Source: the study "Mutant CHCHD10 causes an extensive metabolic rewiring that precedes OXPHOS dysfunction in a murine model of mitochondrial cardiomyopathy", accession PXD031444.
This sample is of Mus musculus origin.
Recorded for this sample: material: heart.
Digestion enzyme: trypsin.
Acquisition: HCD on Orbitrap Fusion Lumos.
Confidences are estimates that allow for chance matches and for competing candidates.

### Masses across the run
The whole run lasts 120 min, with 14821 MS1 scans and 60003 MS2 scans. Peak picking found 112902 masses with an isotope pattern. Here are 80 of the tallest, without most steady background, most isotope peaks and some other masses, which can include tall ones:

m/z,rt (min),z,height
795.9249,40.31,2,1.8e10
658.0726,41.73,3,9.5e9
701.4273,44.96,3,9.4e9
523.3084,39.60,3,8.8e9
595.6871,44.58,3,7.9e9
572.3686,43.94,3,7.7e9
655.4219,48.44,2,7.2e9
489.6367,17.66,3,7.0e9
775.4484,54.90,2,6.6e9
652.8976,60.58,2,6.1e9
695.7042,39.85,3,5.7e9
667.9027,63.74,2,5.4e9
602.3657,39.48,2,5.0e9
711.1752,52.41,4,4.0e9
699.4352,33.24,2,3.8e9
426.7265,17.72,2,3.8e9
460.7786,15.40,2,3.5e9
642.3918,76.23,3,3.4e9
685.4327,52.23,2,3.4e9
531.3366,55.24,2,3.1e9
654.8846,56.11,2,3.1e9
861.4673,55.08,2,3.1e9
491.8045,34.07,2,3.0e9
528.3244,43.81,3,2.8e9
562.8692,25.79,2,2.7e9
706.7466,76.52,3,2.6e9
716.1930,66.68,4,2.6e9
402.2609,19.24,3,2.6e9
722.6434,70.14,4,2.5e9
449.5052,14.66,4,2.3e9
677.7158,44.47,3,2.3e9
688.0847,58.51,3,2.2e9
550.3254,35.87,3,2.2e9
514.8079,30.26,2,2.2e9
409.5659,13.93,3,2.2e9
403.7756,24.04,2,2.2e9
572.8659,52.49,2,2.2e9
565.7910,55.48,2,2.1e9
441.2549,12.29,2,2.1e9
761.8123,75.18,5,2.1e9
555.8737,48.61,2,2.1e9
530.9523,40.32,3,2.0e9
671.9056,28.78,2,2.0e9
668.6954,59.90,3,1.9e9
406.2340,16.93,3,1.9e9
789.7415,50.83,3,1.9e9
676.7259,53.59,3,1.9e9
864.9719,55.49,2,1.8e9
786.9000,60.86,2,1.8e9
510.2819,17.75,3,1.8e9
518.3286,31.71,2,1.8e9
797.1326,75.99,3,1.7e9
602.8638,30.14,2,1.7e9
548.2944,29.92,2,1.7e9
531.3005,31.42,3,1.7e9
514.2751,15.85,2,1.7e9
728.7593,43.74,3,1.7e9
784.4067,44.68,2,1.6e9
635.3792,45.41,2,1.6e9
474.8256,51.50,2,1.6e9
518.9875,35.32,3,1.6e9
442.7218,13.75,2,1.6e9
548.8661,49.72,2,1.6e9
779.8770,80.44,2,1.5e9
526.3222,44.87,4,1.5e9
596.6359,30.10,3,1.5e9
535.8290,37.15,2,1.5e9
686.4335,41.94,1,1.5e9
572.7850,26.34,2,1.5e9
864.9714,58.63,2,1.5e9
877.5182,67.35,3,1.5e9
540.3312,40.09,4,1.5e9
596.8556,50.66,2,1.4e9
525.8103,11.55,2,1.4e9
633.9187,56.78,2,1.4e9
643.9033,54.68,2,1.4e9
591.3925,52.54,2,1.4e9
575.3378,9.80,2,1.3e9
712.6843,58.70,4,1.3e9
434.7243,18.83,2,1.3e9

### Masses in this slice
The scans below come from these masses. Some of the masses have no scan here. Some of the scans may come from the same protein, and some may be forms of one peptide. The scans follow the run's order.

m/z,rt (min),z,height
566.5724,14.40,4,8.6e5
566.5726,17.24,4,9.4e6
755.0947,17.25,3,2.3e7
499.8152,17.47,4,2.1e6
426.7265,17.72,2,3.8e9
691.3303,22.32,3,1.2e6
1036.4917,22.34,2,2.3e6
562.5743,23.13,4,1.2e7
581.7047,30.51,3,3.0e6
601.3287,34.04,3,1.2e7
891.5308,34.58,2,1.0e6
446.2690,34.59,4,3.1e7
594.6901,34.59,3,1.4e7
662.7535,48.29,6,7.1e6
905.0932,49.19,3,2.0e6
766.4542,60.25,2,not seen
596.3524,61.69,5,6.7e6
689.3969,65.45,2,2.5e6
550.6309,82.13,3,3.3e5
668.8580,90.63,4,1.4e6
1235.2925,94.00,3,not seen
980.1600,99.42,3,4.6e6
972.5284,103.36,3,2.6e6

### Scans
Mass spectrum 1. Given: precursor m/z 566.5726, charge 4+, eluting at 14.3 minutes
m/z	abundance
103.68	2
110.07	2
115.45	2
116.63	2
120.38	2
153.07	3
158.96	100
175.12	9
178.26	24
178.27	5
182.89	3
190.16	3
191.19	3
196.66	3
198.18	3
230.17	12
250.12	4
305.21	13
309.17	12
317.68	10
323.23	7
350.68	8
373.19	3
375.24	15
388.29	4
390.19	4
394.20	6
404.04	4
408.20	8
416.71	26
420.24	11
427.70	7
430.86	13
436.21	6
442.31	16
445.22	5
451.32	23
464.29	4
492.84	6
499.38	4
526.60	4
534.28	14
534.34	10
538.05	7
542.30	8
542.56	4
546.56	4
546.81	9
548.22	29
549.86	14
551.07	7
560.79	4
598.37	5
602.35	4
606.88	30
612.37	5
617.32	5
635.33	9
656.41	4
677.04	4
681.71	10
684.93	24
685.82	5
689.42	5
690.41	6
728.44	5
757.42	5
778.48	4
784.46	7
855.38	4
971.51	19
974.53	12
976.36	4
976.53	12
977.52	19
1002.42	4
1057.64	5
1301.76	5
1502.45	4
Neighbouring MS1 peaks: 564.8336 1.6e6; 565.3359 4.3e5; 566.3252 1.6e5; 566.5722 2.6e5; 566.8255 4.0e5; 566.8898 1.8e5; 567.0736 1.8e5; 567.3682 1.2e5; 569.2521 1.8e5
Shortlist:
1) [+304.2071]-NNM[+15.9949]QSGVNNTK[+304.2071]K[+304.2071] (99%)
What each peak is:
ion	m/z
tag ion	305.21
y2++	442.31
y1	451.32
y3++	492.84
y4++	549.86
y5-NH3++	598.37
y5++	606.88
y6++	656.41
y7++	684.93
y8++	728.44

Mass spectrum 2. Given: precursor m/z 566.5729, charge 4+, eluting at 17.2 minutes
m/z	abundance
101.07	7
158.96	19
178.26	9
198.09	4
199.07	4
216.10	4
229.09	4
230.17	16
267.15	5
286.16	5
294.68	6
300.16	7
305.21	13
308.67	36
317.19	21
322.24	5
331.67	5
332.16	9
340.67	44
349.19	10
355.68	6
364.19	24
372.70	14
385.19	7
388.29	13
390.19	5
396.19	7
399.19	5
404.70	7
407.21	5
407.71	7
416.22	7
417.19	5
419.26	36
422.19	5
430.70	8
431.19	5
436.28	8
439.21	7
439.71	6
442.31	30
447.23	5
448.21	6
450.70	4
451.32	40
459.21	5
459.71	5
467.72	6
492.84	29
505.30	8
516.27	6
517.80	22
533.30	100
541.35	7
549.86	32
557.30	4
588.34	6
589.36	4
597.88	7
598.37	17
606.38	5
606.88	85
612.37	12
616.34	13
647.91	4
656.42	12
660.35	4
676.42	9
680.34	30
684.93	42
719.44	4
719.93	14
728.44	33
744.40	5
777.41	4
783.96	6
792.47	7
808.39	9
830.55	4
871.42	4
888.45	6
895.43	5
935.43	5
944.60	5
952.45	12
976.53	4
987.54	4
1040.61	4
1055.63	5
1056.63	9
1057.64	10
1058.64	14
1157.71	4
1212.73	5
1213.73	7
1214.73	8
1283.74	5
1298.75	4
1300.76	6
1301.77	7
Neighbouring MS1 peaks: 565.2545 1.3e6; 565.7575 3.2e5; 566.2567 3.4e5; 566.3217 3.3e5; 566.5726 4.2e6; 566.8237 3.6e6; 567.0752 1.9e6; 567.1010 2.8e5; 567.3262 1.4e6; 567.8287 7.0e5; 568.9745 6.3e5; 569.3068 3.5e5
The same precursor as scan 1, but 3 min later. The peaks in common include scan 1's y1, y2++, y3++, y4++, y5++, y6++, y7++ and y8++.
Shortlist:
1) [+304.2071]-NNM[+15.9949]QSGVNNTK[+304.2071]K[+304.2071] (99%)
What each peak is:
ion	m/z
immonium Q	101.07
int(QS-H2O)	198.09
int(QS)	216.10
int(NN)	229.09
tag ion	305.21
b1	419.26
y2++	442.31
y1	451.32
y3++	492.84
a2	505.30
b2-NH3	516.27
b2	533.30
y4-NH3++	541.35
y4++	549.86
y5-H2O++	597.88
y5-NH3++	598.37
y5++	606.88
b3-CH4SO	616.34
y6-NH3++	647.91
y6++	656.42
y7-NH3++	676.42
b3	680.34
y7++	684.93
y8-H2O++	719.44
y8-NH3++	719.93
y8++	728.44
b4-CH4SO	744.40
y9-NH3++	783.96
y9++	792.47
b4	808.39
b6-CH4SO	888.45
b5	895.43
b6-NH3	935.43
b6	952.45

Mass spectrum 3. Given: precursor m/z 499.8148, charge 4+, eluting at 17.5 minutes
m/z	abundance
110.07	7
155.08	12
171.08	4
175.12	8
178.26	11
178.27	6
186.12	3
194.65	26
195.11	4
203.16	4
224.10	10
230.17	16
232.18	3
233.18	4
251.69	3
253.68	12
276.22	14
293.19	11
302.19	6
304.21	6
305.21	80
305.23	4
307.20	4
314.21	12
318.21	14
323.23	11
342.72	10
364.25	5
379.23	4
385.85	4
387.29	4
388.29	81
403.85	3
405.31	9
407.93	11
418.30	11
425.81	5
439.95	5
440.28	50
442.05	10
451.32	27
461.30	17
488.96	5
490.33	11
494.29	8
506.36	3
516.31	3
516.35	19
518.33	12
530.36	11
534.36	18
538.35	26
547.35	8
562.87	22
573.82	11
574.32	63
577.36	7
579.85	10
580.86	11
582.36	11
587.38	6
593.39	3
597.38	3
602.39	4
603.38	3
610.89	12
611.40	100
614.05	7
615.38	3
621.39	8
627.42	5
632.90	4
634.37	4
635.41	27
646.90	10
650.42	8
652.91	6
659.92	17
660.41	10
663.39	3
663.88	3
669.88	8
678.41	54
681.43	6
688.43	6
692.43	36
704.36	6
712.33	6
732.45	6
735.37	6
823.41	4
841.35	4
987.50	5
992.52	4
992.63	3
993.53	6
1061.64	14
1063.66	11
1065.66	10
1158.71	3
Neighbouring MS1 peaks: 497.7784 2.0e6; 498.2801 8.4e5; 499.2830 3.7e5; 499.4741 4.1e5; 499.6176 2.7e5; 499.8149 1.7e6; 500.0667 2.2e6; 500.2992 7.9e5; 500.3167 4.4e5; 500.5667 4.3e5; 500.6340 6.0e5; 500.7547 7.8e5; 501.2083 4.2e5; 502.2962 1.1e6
Shortlist:
1) K[+304.2071]TSGPPK[+304.2071]GPSK[+304.2071] (98%)
What each peak is:
ion	m/z
b3-H2O++	302.19
tag ion	305.21
y3++	318.21
b5-H2O++	379.23
a1	405.31
y6+++	407.93
y7+++	440.28
y1	451.32
a2	506.36
b2-H2O	516.35
b2	534.36
y2	538.35
y5++	562.87
int(PK[+304.2071]G)	587.38
a3	593.39
y6-H2O++	602.39
b3-H2O	603.38
y6++	611.40
b3	621.39
int(PPK[+304.2071])	627.42
y3	635.41
a4	650.42
b7++	652.91
y7++	659.92
b4-H2O	660.41
b4	678.41
b8++	681.43
y8++	688.43
y4	692.43

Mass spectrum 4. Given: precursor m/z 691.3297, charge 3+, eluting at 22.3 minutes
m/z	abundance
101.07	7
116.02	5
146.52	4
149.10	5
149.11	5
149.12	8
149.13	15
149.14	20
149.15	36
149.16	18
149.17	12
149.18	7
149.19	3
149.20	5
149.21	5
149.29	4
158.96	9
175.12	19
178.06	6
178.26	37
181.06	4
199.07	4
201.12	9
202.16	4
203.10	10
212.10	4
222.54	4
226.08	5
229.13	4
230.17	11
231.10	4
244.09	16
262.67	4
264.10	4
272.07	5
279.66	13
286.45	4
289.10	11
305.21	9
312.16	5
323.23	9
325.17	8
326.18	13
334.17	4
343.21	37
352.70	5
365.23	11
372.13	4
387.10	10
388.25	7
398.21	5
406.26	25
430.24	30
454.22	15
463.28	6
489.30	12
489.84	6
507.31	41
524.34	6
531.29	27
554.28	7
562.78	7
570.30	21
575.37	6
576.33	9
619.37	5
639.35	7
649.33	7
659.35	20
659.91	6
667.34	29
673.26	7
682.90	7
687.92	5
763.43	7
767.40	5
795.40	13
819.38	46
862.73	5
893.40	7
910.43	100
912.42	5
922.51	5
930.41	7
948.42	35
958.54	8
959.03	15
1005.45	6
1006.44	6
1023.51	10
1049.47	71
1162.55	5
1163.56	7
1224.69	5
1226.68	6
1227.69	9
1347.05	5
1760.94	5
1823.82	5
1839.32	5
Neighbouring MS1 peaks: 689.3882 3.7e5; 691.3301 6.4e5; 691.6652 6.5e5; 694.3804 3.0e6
Shortlist:
1) [+304.2071]-TTC[+57.0215]QDITEC[+57.0215]QTSPAR (99%)
What each peak is:
ion	m/z
immonium Q	101.07
y1	175.12
int(TE-CO)	203.10
y2-NH3	229.13
int(TE)	231.10
int(QD)	244.09
int(C[+57.0215]Q)	289.10
tag ion	305.21
y3-NH3	326.18
y3	343.21
b1	406.26
y4	430.24
b2-H2O	489.30
b2	507.31
y5	531.29
a3	639.35
b3-H2O	649.33
y6	659.35
b3	667.34
b4	795.40
y7	819.38
b5-NH3	893.40
b5	910.43
y8-H2O	930.41
y8	948.42
b6	1023.51
y9	1049.47
y10	1162.55
y10 M+1	1163.56

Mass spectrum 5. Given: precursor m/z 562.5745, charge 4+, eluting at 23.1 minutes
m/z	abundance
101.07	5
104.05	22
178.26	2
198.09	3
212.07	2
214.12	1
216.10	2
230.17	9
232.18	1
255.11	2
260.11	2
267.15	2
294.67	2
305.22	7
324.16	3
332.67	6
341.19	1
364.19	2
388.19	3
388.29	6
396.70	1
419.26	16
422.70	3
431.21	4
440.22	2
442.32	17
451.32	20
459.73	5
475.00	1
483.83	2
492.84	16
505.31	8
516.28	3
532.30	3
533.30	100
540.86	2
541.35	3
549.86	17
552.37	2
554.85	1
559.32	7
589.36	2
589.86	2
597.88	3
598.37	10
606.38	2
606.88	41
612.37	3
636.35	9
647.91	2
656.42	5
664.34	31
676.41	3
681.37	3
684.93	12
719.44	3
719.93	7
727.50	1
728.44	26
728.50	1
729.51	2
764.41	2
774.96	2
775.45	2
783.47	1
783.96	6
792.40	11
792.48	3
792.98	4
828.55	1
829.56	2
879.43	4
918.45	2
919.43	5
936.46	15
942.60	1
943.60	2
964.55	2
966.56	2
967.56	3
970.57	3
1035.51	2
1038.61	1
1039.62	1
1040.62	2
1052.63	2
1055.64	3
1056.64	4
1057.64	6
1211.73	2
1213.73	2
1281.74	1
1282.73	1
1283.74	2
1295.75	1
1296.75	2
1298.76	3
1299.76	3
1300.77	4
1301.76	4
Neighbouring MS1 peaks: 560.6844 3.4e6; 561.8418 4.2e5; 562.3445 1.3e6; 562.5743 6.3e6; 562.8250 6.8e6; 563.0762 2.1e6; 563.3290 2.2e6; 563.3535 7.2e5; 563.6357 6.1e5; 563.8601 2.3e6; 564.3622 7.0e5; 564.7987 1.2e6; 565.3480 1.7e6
Against scan 1, the neutral mass is about 15.99 Da lighter. Recurring here: scan 1's y1, y2++, y3++, y4++, y5++, y6++, y7++ and y8++.
Shortlist:
1) [+304.2071]-NNMQSGVNNTK[+304.2071]K[+304.2071] (99%)
What each peak is:
ion	m/z
immonium Q	101.07
immonium M	104.05
int(QS-H2O)	198.09
int(VN)	214.12
int(QS)	216.10
int(MQ)	260.11
tag ion	305.22
b1	419.26
y2++	442.32
y1	451.32
y3-H2O++	483.83
y3++	492.84
a2	505.31
b2-NH3	516.28
b2	533.30
y4-H2O++	540.86
y4-NH3++	541.35
y4++	549.86
y5-H2O++	597.88
y5-NH3++	598.37
y5++	606.88
a3	636.35
y6-NH3++	647.91
y6++	656.42
b3	664.34
y7-NH3++	676.41
y7++	684.93
y8-H2O++	719.44
y8-NH3++	719.93
y8++	728.44
a4	764.41
y9-H2O++	783.47
y9-NH3++	783.96
b4	792.40
y9++	792.48
y9++ M+1	792.98
b5	879.43
b6-H2O	918.45
b6-NH3	919.43
b6	936.46

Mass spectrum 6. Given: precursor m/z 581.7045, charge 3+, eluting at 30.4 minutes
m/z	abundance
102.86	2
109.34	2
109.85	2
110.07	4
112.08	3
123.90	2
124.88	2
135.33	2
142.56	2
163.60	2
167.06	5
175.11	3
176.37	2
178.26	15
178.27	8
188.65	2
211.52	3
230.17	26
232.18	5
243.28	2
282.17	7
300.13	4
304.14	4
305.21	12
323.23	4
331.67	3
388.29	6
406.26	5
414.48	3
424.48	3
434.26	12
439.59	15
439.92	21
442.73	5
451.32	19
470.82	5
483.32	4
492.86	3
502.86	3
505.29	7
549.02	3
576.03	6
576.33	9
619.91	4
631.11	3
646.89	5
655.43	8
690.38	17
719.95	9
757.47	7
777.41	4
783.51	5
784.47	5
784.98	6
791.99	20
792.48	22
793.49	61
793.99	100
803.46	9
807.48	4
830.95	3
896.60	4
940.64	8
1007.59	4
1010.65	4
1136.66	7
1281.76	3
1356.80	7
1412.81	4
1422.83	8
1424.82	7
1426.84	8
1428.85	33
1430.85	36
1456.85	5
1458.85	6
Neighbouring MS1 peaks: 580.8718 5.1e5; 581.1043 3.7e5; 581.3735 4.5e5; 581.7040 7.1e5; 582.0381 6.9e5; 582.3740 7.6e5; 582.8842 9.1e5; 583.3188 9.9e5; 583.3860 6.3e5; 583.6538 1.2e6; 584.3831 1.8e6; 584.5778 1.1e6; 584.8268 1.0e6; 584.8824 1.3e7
Shortlist:
1) [+304.2071]-EAANLGK[+304.2071]K[+304.2071] (99%)
What each peak is:
ion	m/z
tag ion	305.21
a1	406.26
b1	434.26
y1	451.32
y3++	470.82
b2	505.29
parent-NH3+++	576.03
b3	576.33
y6++	619.91
b7++	646.89
y7++	655.43
b4	690.38
b5	803.46
y3	940.64

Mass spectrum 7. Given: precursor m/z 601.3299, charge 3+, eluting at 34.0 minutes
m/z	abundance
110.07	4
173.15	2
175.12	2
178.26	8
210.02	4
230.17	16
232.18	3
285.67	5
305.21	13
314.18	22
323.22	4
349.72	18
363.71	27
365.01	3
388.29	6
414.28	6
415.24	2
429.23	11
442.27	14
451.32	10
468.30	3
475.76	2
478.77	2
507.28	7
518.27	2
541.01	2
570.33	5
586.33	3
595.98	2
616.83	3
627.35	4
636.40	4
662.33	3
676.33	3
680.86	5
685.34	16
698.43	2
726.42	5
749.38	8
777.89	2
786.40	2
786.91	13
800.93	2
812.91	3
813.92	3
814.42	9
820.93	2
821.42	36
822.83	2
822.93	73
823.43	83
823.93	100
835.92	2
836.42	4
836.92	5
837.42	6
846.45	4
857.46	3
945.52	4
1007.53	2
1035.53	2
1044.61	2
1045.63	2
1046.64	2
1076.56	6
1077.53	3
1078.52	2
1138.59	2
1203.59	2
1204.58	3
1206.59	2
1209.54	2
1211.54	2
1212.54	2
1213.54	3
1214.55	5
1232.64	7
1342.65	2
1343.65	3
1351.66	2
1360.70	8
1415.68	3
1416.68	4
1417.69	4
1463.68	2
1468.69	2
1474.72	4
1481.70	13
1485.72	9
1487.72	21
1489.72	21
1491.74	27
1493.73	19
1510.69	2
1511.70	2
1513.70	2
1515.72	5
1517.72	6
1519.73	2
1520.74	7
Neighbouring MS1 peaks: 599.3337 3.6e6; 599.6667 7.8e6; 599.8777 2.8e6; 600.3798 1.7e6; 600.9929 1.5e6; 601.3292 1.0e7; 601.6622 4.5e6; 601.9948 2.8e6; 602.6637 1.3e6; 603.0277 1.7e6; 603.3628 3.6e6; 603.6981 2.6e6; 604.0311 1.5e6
Shortlist:
1) [+304.2071]-HQRTHEEEK[+304.2071] (70%)
What each peak is:
ion	m/z
immonium H	110.07
b2++	285.67
tag ion	305.21
b3++	363.71
a1	414.28
b1	442.27
y1	451.32
b2	570.33
y7++	616.83
b8++	676.33
y8++	680.86
a3	698.43
b3	726.42
y4-NH3	821.42
y6	1076.56
y7	1232.64
y8-NH3	1343.65
b8	1351.66
y8	1360.70

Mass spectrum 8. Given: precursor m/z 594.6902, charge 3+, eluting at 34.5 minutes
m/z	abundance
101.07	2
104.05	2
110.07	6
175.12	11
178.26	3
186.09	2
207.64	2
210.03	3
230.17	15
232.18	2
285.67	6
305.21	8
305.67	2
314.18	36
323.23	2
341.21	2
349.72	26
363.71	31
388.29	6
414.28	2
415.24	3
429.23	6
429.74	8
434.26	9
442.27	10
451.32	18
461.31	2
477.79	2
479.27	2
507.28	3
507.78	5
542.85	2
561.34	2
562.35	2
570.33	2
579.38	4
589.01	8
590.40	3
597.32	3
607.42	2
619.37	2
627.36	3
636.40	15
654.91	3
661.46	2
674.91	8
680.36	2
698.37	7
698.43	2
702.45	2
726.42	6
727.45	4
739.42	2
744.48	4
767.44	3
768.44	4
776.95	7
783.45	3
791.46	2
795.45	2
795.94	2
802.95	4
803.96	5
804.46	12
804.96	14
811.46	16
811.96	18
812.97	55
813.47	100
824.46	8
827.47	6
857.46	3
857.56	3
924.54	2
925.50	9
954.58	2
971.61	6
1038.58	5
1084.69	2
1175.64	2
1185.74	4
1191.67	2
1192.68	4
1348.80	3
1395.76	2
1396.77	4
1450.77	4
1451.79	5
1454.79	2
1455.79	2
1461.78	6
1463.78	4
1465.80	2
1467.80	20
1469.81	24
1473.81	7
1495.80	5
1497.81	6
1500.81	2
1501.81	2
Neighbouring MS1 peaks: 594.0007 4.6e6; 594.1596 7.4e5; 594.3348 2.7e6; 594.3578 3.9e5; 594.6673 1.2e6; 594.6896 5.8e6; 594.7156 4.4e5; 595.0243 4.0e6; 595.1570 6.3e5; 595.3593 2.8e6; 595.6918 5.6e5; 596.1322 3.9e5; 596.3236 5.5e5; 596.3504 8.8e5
Shortlist:
1) [+304.2071]-EYTINIHK[+304.2071]R (99%)
What each peak is:
ion	m/z
immonium H	110.07
y1	175.12
tag ion	305.21
b1	434.26
y5-NH3++	477.79
y6++	542.85
parent-NH3+++	589.01
y2-NH3	590.40
b2	597.32
y2	607.42
y8++	674.91
b3-H2O	680.36
b3	698.37
y3	744.48
a4	783.45
b4	811.46
y4	857.56
b5	925.50
y5-NH3	954.58
y5	971.61
b6	1038.58
y6	1084.69
b7	1175.64
y7	1185.74
y8	1348.80

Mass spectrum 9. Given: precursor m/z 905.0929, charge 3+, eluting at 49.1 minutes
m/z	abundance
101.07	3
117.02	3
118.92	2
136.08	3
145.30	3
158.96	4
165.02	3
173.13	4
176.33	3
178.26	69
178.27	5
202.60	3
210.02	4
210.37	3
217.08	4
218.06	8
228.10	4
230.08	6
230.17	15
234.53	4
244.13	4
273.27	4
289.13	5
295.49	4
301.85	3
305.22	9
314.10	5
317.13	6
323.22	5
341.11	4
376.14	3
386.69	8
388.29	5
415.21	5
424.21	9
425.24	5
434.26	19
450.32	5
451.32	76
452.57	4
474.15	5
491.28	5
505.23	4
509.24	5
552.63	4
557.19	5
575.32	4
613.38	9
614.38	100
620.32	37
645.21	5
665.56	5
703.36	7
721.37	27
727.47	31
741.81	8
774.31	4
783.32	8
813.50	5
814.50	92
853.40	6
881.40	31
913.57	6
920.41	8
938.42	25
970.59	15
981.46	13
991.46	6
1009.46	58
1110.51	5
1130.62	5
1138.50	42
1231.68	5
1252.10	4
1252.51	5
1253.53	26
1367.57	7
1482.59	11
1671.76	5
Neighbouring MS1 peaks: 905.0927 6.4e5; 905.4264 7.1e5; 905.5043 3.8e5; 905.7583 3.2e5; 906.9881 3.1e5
Shortlist:
1) [+304.2071]-EGETC[+57.0215]GAEDNDTC[+57.0215]GVSLYK[+304.2071] (99%)
What each peak is:
ion	m/z
immonium Y	136.08
int(DT)	217.08
int(C[+57.0215]G)	218.06
int(DN)	230.08
int(GVS)	244.13
tag ion	305.22
int(C[+57.0215]GV)	317.13
b1	434.26
y1	451.32
int(EDND)	474.15
b2	491.28
y2	614.38
b3	620.32
b4-H2O	703.36
b4	721.37
y3	727.47
y4	814.50
a5	853.40
b5	881.40
y5	913.57
b6-H2O	920.41
b6	938.42
y6	970.59
a7	981.46
b7	1009.46
a8	1110.51
y7	1130.62
b8	1138.50
b9	1253.53
b10	1367.57
b11	1482.59

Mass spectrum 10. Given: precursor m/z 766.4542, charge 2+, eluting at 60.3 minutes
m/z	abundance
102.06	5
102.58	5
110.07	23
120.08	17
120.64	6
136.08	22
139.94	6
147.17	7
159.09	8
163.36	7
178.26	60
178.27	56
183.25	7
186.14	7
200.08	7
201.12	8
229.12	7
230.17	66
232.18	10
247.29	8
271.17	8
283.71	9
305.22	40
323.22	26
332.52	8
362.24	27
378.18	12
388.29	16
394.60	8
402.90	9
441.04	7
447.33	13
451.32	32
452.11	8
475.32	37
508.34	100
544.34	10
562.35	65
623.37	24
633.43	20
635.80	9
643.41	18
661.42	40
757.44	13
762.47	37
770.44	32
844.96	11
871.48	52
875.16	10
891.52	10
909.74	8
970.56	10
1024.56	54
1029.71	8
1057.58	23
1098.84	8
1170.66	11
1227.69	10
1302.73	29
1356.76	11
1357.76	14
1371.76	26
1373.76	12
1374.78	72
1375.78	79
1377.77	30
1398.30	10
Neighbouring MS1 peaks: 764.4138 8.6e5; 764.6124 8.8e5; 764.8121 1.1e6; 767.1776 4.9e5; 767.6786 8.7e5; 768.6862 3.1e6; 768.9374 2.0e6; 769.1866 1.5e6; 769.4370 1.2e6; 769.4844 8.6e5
Shortlist:
1) [+304.2071]-GLSVTFDGK[+304.2071] (99%)
What each peak is:
ion	m/z
immonium F	120.08
int(LS)	201.12
tag ion	305.22
b1	362.24
a2	447.33
y1	451.32
b2	475.32
y2	508.34
b3-H2O	544.34
b3	562.35
y3	623.37
a4	633.43
b4-H2O	643.41
b4	661.42
parent-H2O++	757.44
b5	762.47
y4	770.44
y5	871.48
b6-H2O	891.52
y6	970.56
b7	1024.56
y7	1057.58
y8	1170.66

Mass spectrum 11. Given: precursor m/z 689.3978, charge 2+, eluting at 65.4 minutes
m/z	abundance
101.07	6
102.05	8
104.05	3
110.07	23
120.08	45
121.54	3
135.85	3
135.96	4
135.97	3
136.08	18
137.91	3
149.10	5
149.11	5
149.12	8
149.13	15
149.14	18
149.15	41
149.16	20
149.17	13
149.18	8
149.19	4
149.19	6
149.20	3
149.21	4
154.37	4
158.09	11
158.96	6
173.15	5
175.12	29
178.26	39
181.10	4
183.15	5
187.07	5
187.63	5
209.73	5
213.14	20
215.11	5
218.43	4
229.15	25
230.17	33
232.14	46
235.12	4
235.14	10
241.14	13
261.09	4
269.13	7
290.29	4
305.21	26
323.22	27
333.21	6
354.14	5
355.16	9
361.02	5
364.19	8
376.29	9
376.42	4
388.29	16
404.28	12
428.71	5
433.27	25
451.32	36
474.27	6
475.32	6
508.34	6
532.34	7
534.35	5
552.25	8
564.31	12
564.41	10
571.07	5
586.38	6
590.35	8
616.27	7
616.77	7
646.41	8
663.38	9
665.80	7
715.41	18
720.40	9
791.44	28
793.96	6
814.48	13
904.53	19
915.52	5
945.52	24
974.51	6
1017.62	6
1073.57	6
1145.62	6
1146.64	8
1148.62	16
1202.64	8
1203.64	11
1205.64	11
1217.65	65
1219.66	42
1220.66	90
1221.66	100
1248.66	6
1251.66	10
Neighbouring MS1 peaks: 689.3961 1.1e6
Shortlist:
1) [+304.2071]-QMVGALLEGR (99%)
What each peak is:
ion	m/z
immonium Q	101.07
immonium E	102.05
immonium M	104.05
y1-NH3	158.09
y1	175.12
y2-NH3	215.11
y2	232.14
tag ion	305.21
b1	433.27
y4	474.27
b2	564.31
b3	663.38
y7	715.41
b4	720.40
b5	791.44
y8	814.48
b6	904.53
y9	945.52
b7	1017.62
b8	1146.64

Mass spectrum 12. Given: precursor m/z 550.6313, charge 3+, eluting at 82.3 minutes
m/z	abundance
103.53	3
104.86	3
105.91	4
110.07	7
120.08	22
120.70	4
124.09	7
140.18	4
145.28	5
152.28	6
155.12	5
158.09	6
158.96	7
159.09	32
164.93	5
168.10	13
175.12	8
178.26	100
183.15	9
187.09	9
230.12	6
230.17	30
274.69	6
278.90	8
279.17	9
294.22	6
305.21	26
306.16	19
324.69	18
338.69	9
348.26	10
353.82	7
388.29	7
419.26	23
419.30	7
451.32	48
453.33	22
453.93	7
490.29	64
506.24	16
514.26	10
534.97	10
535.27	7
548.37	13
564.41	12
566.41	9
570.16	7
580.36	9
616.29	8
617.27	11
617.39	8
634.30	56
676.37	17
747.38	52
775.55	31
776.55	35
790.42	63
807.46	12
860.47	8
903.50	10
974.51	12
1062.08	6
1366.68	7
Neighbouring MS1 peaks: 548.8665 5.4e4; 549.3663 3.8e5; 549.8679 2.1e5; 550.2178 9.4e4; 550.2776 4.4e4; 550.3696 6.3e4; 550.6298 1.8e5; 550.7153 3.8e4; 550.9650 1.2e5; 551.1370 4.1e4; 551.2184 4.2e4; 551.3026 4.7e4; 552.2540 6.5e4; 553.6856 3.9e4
Shortlist:
1) [+304.2071]-NAWNIIQAEMR (99%)
What each peak is:
ion	m/z
y1-NH3	158.09
immonium W	159.09
y1	175.12
tag ion	305.21
y2	306.16
b1	419.26
b2	490.29
y4	506.24
y5-H2O	616.29
y5-NH3	617.27
y5	634.30
b3	676.37
y6	747.38
b4	790.42
y7	860.47
b5	903.50
y8	974.51

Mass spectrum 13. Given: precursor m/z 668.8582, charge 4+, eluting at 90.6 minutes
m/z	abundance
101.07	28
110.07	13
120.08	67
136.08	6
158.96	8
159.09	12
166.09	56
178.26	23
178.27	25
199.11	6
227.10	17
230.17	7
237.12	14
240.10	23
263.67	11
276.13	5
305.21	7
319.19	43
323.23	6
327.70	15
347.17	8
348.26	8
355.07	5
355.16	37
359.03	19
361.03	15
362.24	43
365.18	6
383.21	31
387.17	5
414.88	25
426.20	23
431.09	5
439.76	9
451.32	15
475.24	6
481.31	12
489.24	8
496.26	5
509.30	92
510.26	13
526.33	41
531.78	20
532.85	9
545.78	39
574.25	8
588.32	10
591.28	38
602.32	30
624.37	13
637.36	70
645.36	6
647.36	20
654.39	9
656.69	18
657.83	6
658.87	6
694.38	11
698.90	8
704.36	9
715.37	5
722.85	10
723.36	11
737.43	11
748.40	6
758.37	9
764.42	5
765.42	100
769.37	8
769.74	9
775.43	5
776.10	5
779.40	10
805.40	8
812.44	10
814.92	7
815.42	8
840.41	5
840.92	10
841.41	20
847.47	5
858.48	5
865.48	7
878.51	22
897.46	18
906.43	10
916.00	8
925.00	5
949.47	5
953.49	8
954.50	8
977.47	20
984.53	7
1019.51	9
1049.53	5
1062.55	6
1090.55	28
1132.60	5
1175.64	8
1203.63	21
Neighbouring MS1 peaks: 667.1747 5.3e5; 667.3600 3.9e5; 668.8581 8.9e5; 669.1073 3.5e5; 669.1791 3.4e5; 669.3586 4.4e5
Shortlist: unassigned

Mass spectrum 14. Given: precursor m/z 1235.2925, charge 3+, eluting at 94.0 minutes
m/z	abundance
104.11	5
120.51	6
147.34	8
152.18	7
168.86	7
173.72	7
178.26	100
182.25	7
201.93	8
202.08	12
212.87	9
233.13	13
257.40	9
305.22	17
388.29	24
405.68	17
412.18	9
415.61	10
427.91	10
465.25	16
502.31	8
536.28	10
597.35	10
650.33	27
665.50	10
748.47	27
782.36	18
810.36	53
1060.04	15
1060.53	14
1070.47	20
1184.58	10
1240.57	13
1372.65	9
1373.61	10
Shortlist:
1) [+304.2071]-C[+57.0215]ANC[+57.0215]PYLGMPAFK[+304.2071]PGEQVLLSNSNLQDA at M+1 (75%)
2) [+304.2071]-C[+57.0215]ANC[+57.0215]PYLGMPAFK[+304.2071]PGEQVLLSN[+0.9840]SNLQDA (5%)
3) [+304.2071]-C[+57.0215]ANC[+57.0215]PYLGMPAFK[+304.2071]PGEQVLLSNSN[+0.9840]LQDA (5%)
Either deamidation, or the instrument picked a heavier isotope.
What each peak is for the leading candidate:
ion	m/z
tag ion	305.22
int(PGEQ)	412.18
b1	465.25
b2	536.28
b3	650.33
int(PAFK[+304.2071])	748.47
a4	782.36
b4	810.36
b13++	1060.04
b6	1070.47
b8	1240.57

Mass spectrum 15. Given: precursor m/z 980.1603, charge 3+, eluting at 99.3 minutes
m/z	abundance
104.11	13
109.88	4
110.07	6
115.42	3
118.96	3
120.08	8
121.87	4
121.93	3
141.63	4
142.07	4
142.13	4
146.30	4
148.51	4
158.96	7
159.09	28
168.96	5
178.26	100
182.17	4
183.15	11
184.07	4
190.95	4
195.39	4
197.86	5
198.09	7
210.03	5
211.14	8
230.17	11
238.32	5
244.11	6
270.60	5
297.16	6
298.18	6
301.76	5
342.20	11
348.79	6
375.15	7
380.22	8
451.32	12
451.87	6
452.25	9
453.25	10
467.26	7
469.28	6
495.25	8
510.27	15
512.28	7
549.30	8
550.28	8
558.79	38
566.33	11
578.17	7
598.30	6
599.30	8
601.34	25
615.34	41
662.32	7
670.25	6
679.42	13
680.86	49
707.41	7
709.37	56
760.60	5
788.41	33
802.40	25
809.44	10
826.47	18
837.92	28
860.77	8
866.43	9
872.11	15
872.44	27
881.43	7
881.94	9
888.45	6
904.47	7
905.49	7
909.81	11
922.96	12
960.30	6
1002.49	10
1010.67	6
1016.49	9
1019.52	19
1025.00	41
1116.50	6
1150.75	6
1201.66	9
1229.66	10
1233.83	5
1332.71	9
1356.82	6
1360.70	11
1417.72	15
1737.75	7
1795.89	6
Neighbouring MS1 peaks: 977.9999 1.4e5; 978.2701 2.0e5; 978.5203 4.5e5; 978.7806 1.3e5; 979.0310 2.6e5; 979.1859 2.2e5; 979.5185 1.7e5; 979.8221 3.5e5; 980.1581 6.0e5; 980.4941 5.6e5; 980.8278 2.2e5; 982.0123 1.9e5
Shortlist:
1) [+304.2071]-ERWENPLMGWASTADPLSNM[+15.9949]VLT (75%)
What each peak is:
ion	m/z
immonium W	159.09
int(PL-CO)	183.15
int(PL)	211.14
int(GW)	244.11
int(PLS)	298.18
int(MGW)	375.15
b4++	453.25
b5++	510.27
b6-NH3++	550.28
b6++	558.79
b7++	615.34
y6-H2O	662.32
b8++	680.86
b9++	709.37
b10++	802.40
y8-CH4SO	826.47
b11++	837.92
b12++	881.43
b4-NH3	888.45
b4	905.49
b13-H2O++	922.96
b5-NH3	1002.49
b15-NH3++	1016.49
b5	1019.52
b15++	1025.00
a7	1201.66
b7	1229.66
a8	1332.71
b8	1360.70
b9	1417.72

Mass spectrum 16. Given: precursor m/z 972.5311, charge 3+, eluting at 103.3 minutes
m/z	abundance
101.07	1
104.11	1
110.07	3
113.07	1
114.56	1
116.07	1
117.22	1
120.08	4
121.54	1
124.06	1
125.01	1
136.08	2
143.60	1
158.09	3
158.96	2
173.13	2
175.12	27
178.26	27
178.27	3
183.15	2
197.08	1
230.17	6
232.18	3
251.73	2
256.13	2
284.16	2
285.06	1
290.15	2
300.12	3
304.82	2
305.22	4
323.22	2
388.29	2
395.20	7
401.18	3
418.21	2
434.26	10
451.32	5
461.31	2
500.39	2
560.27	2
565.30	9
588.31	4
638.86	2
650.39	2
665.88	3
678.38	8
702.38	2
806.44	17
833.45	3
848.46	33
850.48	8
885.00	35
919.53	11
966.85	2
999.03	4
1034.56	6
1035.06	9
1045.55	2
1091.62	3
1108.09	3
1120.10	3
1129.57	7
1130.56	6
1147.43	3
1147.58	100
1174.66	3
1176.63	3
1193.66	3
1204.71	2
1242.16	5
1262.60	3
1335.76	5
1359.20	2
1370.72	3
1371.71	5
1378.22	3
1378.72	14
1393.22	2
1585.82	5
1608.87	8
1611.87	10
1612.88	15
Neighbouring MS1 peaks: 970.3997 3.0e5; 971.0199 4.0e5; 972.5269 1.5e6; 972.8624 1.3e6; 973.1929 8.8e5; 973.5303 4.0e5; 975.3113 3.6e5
Shortlist:
1) [+304.2071]-EMIQLPGTRPILDPSDFLGLQDR (99%)
What each peak is:
ion	m/z
immonium Q	101.07
immonium F	120.08
y1-NH3	158.09
y1	175.12
int(PGT)	256.13
y2	290.15
int(DPS)	300.12
tag ion	305.22
y3-NH3	401.18
y3	418.21
b1	434.26
int(PSDFL)	560.27
b2	565.30
y5	588.31
a3	650.39
b9++	665.88
b3	678.38
b4	806.44
y7	848.46
b13++	885.00
b5	919.53
parent-NH3+++	966.85
y18++	999.03
b16++	1034.56
b16++ M+1	1035.06
b17++	1108.09
y10-H2O	1129.57
y10-NH3	1130.56
y10	1147.58
b8	1174.66
y11	1262.60
y14	1585.82

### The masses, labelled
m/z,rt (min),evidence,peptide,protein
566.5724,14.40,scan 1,[+304.2071]-NNM[+15.9949]QSGVNNTK[+304.2071]K[+304.2071],Ndufs4
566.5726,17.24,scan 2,[+304.2071]-NNM[+15.9949]QSGVNNTK[+304.2071]K[+304.2071],Ndufs4
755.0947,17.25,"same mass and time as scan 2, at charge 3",[+304.2071]-NNM[+15.9949]QSGVNNTK[+304.2071]K[+304.2071],Ndufs4
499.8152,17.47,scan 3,K[+304.2071]TSGPPK[+304.2071]GPSK[+304.2071],Crip2
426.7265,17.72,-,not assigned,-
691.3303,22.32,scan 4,[+304.2071]-TTC[+57.0215]QDITEC[+57.0215]QTSPAR,Fbln2
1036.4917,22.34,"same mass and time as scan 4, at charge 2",[+304.2071]-TTC[+57.0215]QDITEC[+57.0215]QTSPAR,Fbln2
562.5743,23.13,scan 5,[+304.2071]-NNMQSGVNNTK[+304.2071]K[+304.2071],Ndufs4
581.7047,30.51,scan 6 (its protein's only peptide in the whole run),[+304.2071]-EAANLGK[+304.2071]K[+304.2071],Txnrd3 (rests on one peptide)
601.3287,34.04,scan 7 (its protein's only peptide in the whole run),[+304.2071]-HQRTHEEEK[+304.2071] (uncertain),"Zscan25, if the peptide is right (rests on one peptide)"
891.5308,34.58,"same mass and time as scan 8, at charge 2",[+304.2071]-EYTINIHK[+304.2071]R,Rpl31
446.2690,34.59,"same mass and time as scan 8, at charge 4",[+304.2071]-EYTINIHK[+304.2071]R,Rpl31
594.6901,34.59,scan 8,[+304.2071]-EYTINIHK[+304.2071]R,Rpl31
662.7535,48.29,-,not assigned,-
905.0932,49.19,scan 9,[+304.2071]-EGETC[+57.0215]GAEDNDTC[+57.0215]GVSLYK[+304.2071],Fbln2
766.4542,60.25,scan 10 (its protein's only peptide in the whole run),[+304.2071]-GLSVTFDGK[+304.2071],Setd3 (rests on one peptide)
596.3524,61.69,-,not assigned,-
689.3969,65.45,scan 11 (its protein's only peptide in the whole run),[+304.2071]-QMVGALLEGR,Emc9 (rests on one peptide)
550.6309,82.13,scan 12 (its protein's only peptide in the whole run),[+304.2071]-NAWNIIQAEMR,Tspan9 (rests on one peptide)
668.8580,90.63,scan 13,not assigned,-
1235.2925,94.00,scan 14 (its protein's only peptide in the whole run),[+304.2071]-C[+57.0215]ANC[+57.0215]PYLGMPAFK[+304.2071]PGEQVLLSNSNLQDA at M+1 (uncertain),Ciapin1 (rests on one peptide)
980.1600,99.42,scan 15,[+304.2071]-ERWENPLMGWASTADPLSNM[+15.9949]VLT (uncertain),"Ndufs4, if the peptide is right"
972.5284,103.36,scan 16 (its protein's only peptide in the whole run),[+304.2071]-EMIQLPGTRPILDPSDFLGLQDR,Fdxr (rests on one peptide)

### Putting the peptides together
- Scans 4 and 9: 2 peptides of Fibulin-2 (Fbln2, P37889). These scans cover residues 488-506 and 1108-1122 of its 1221 residues.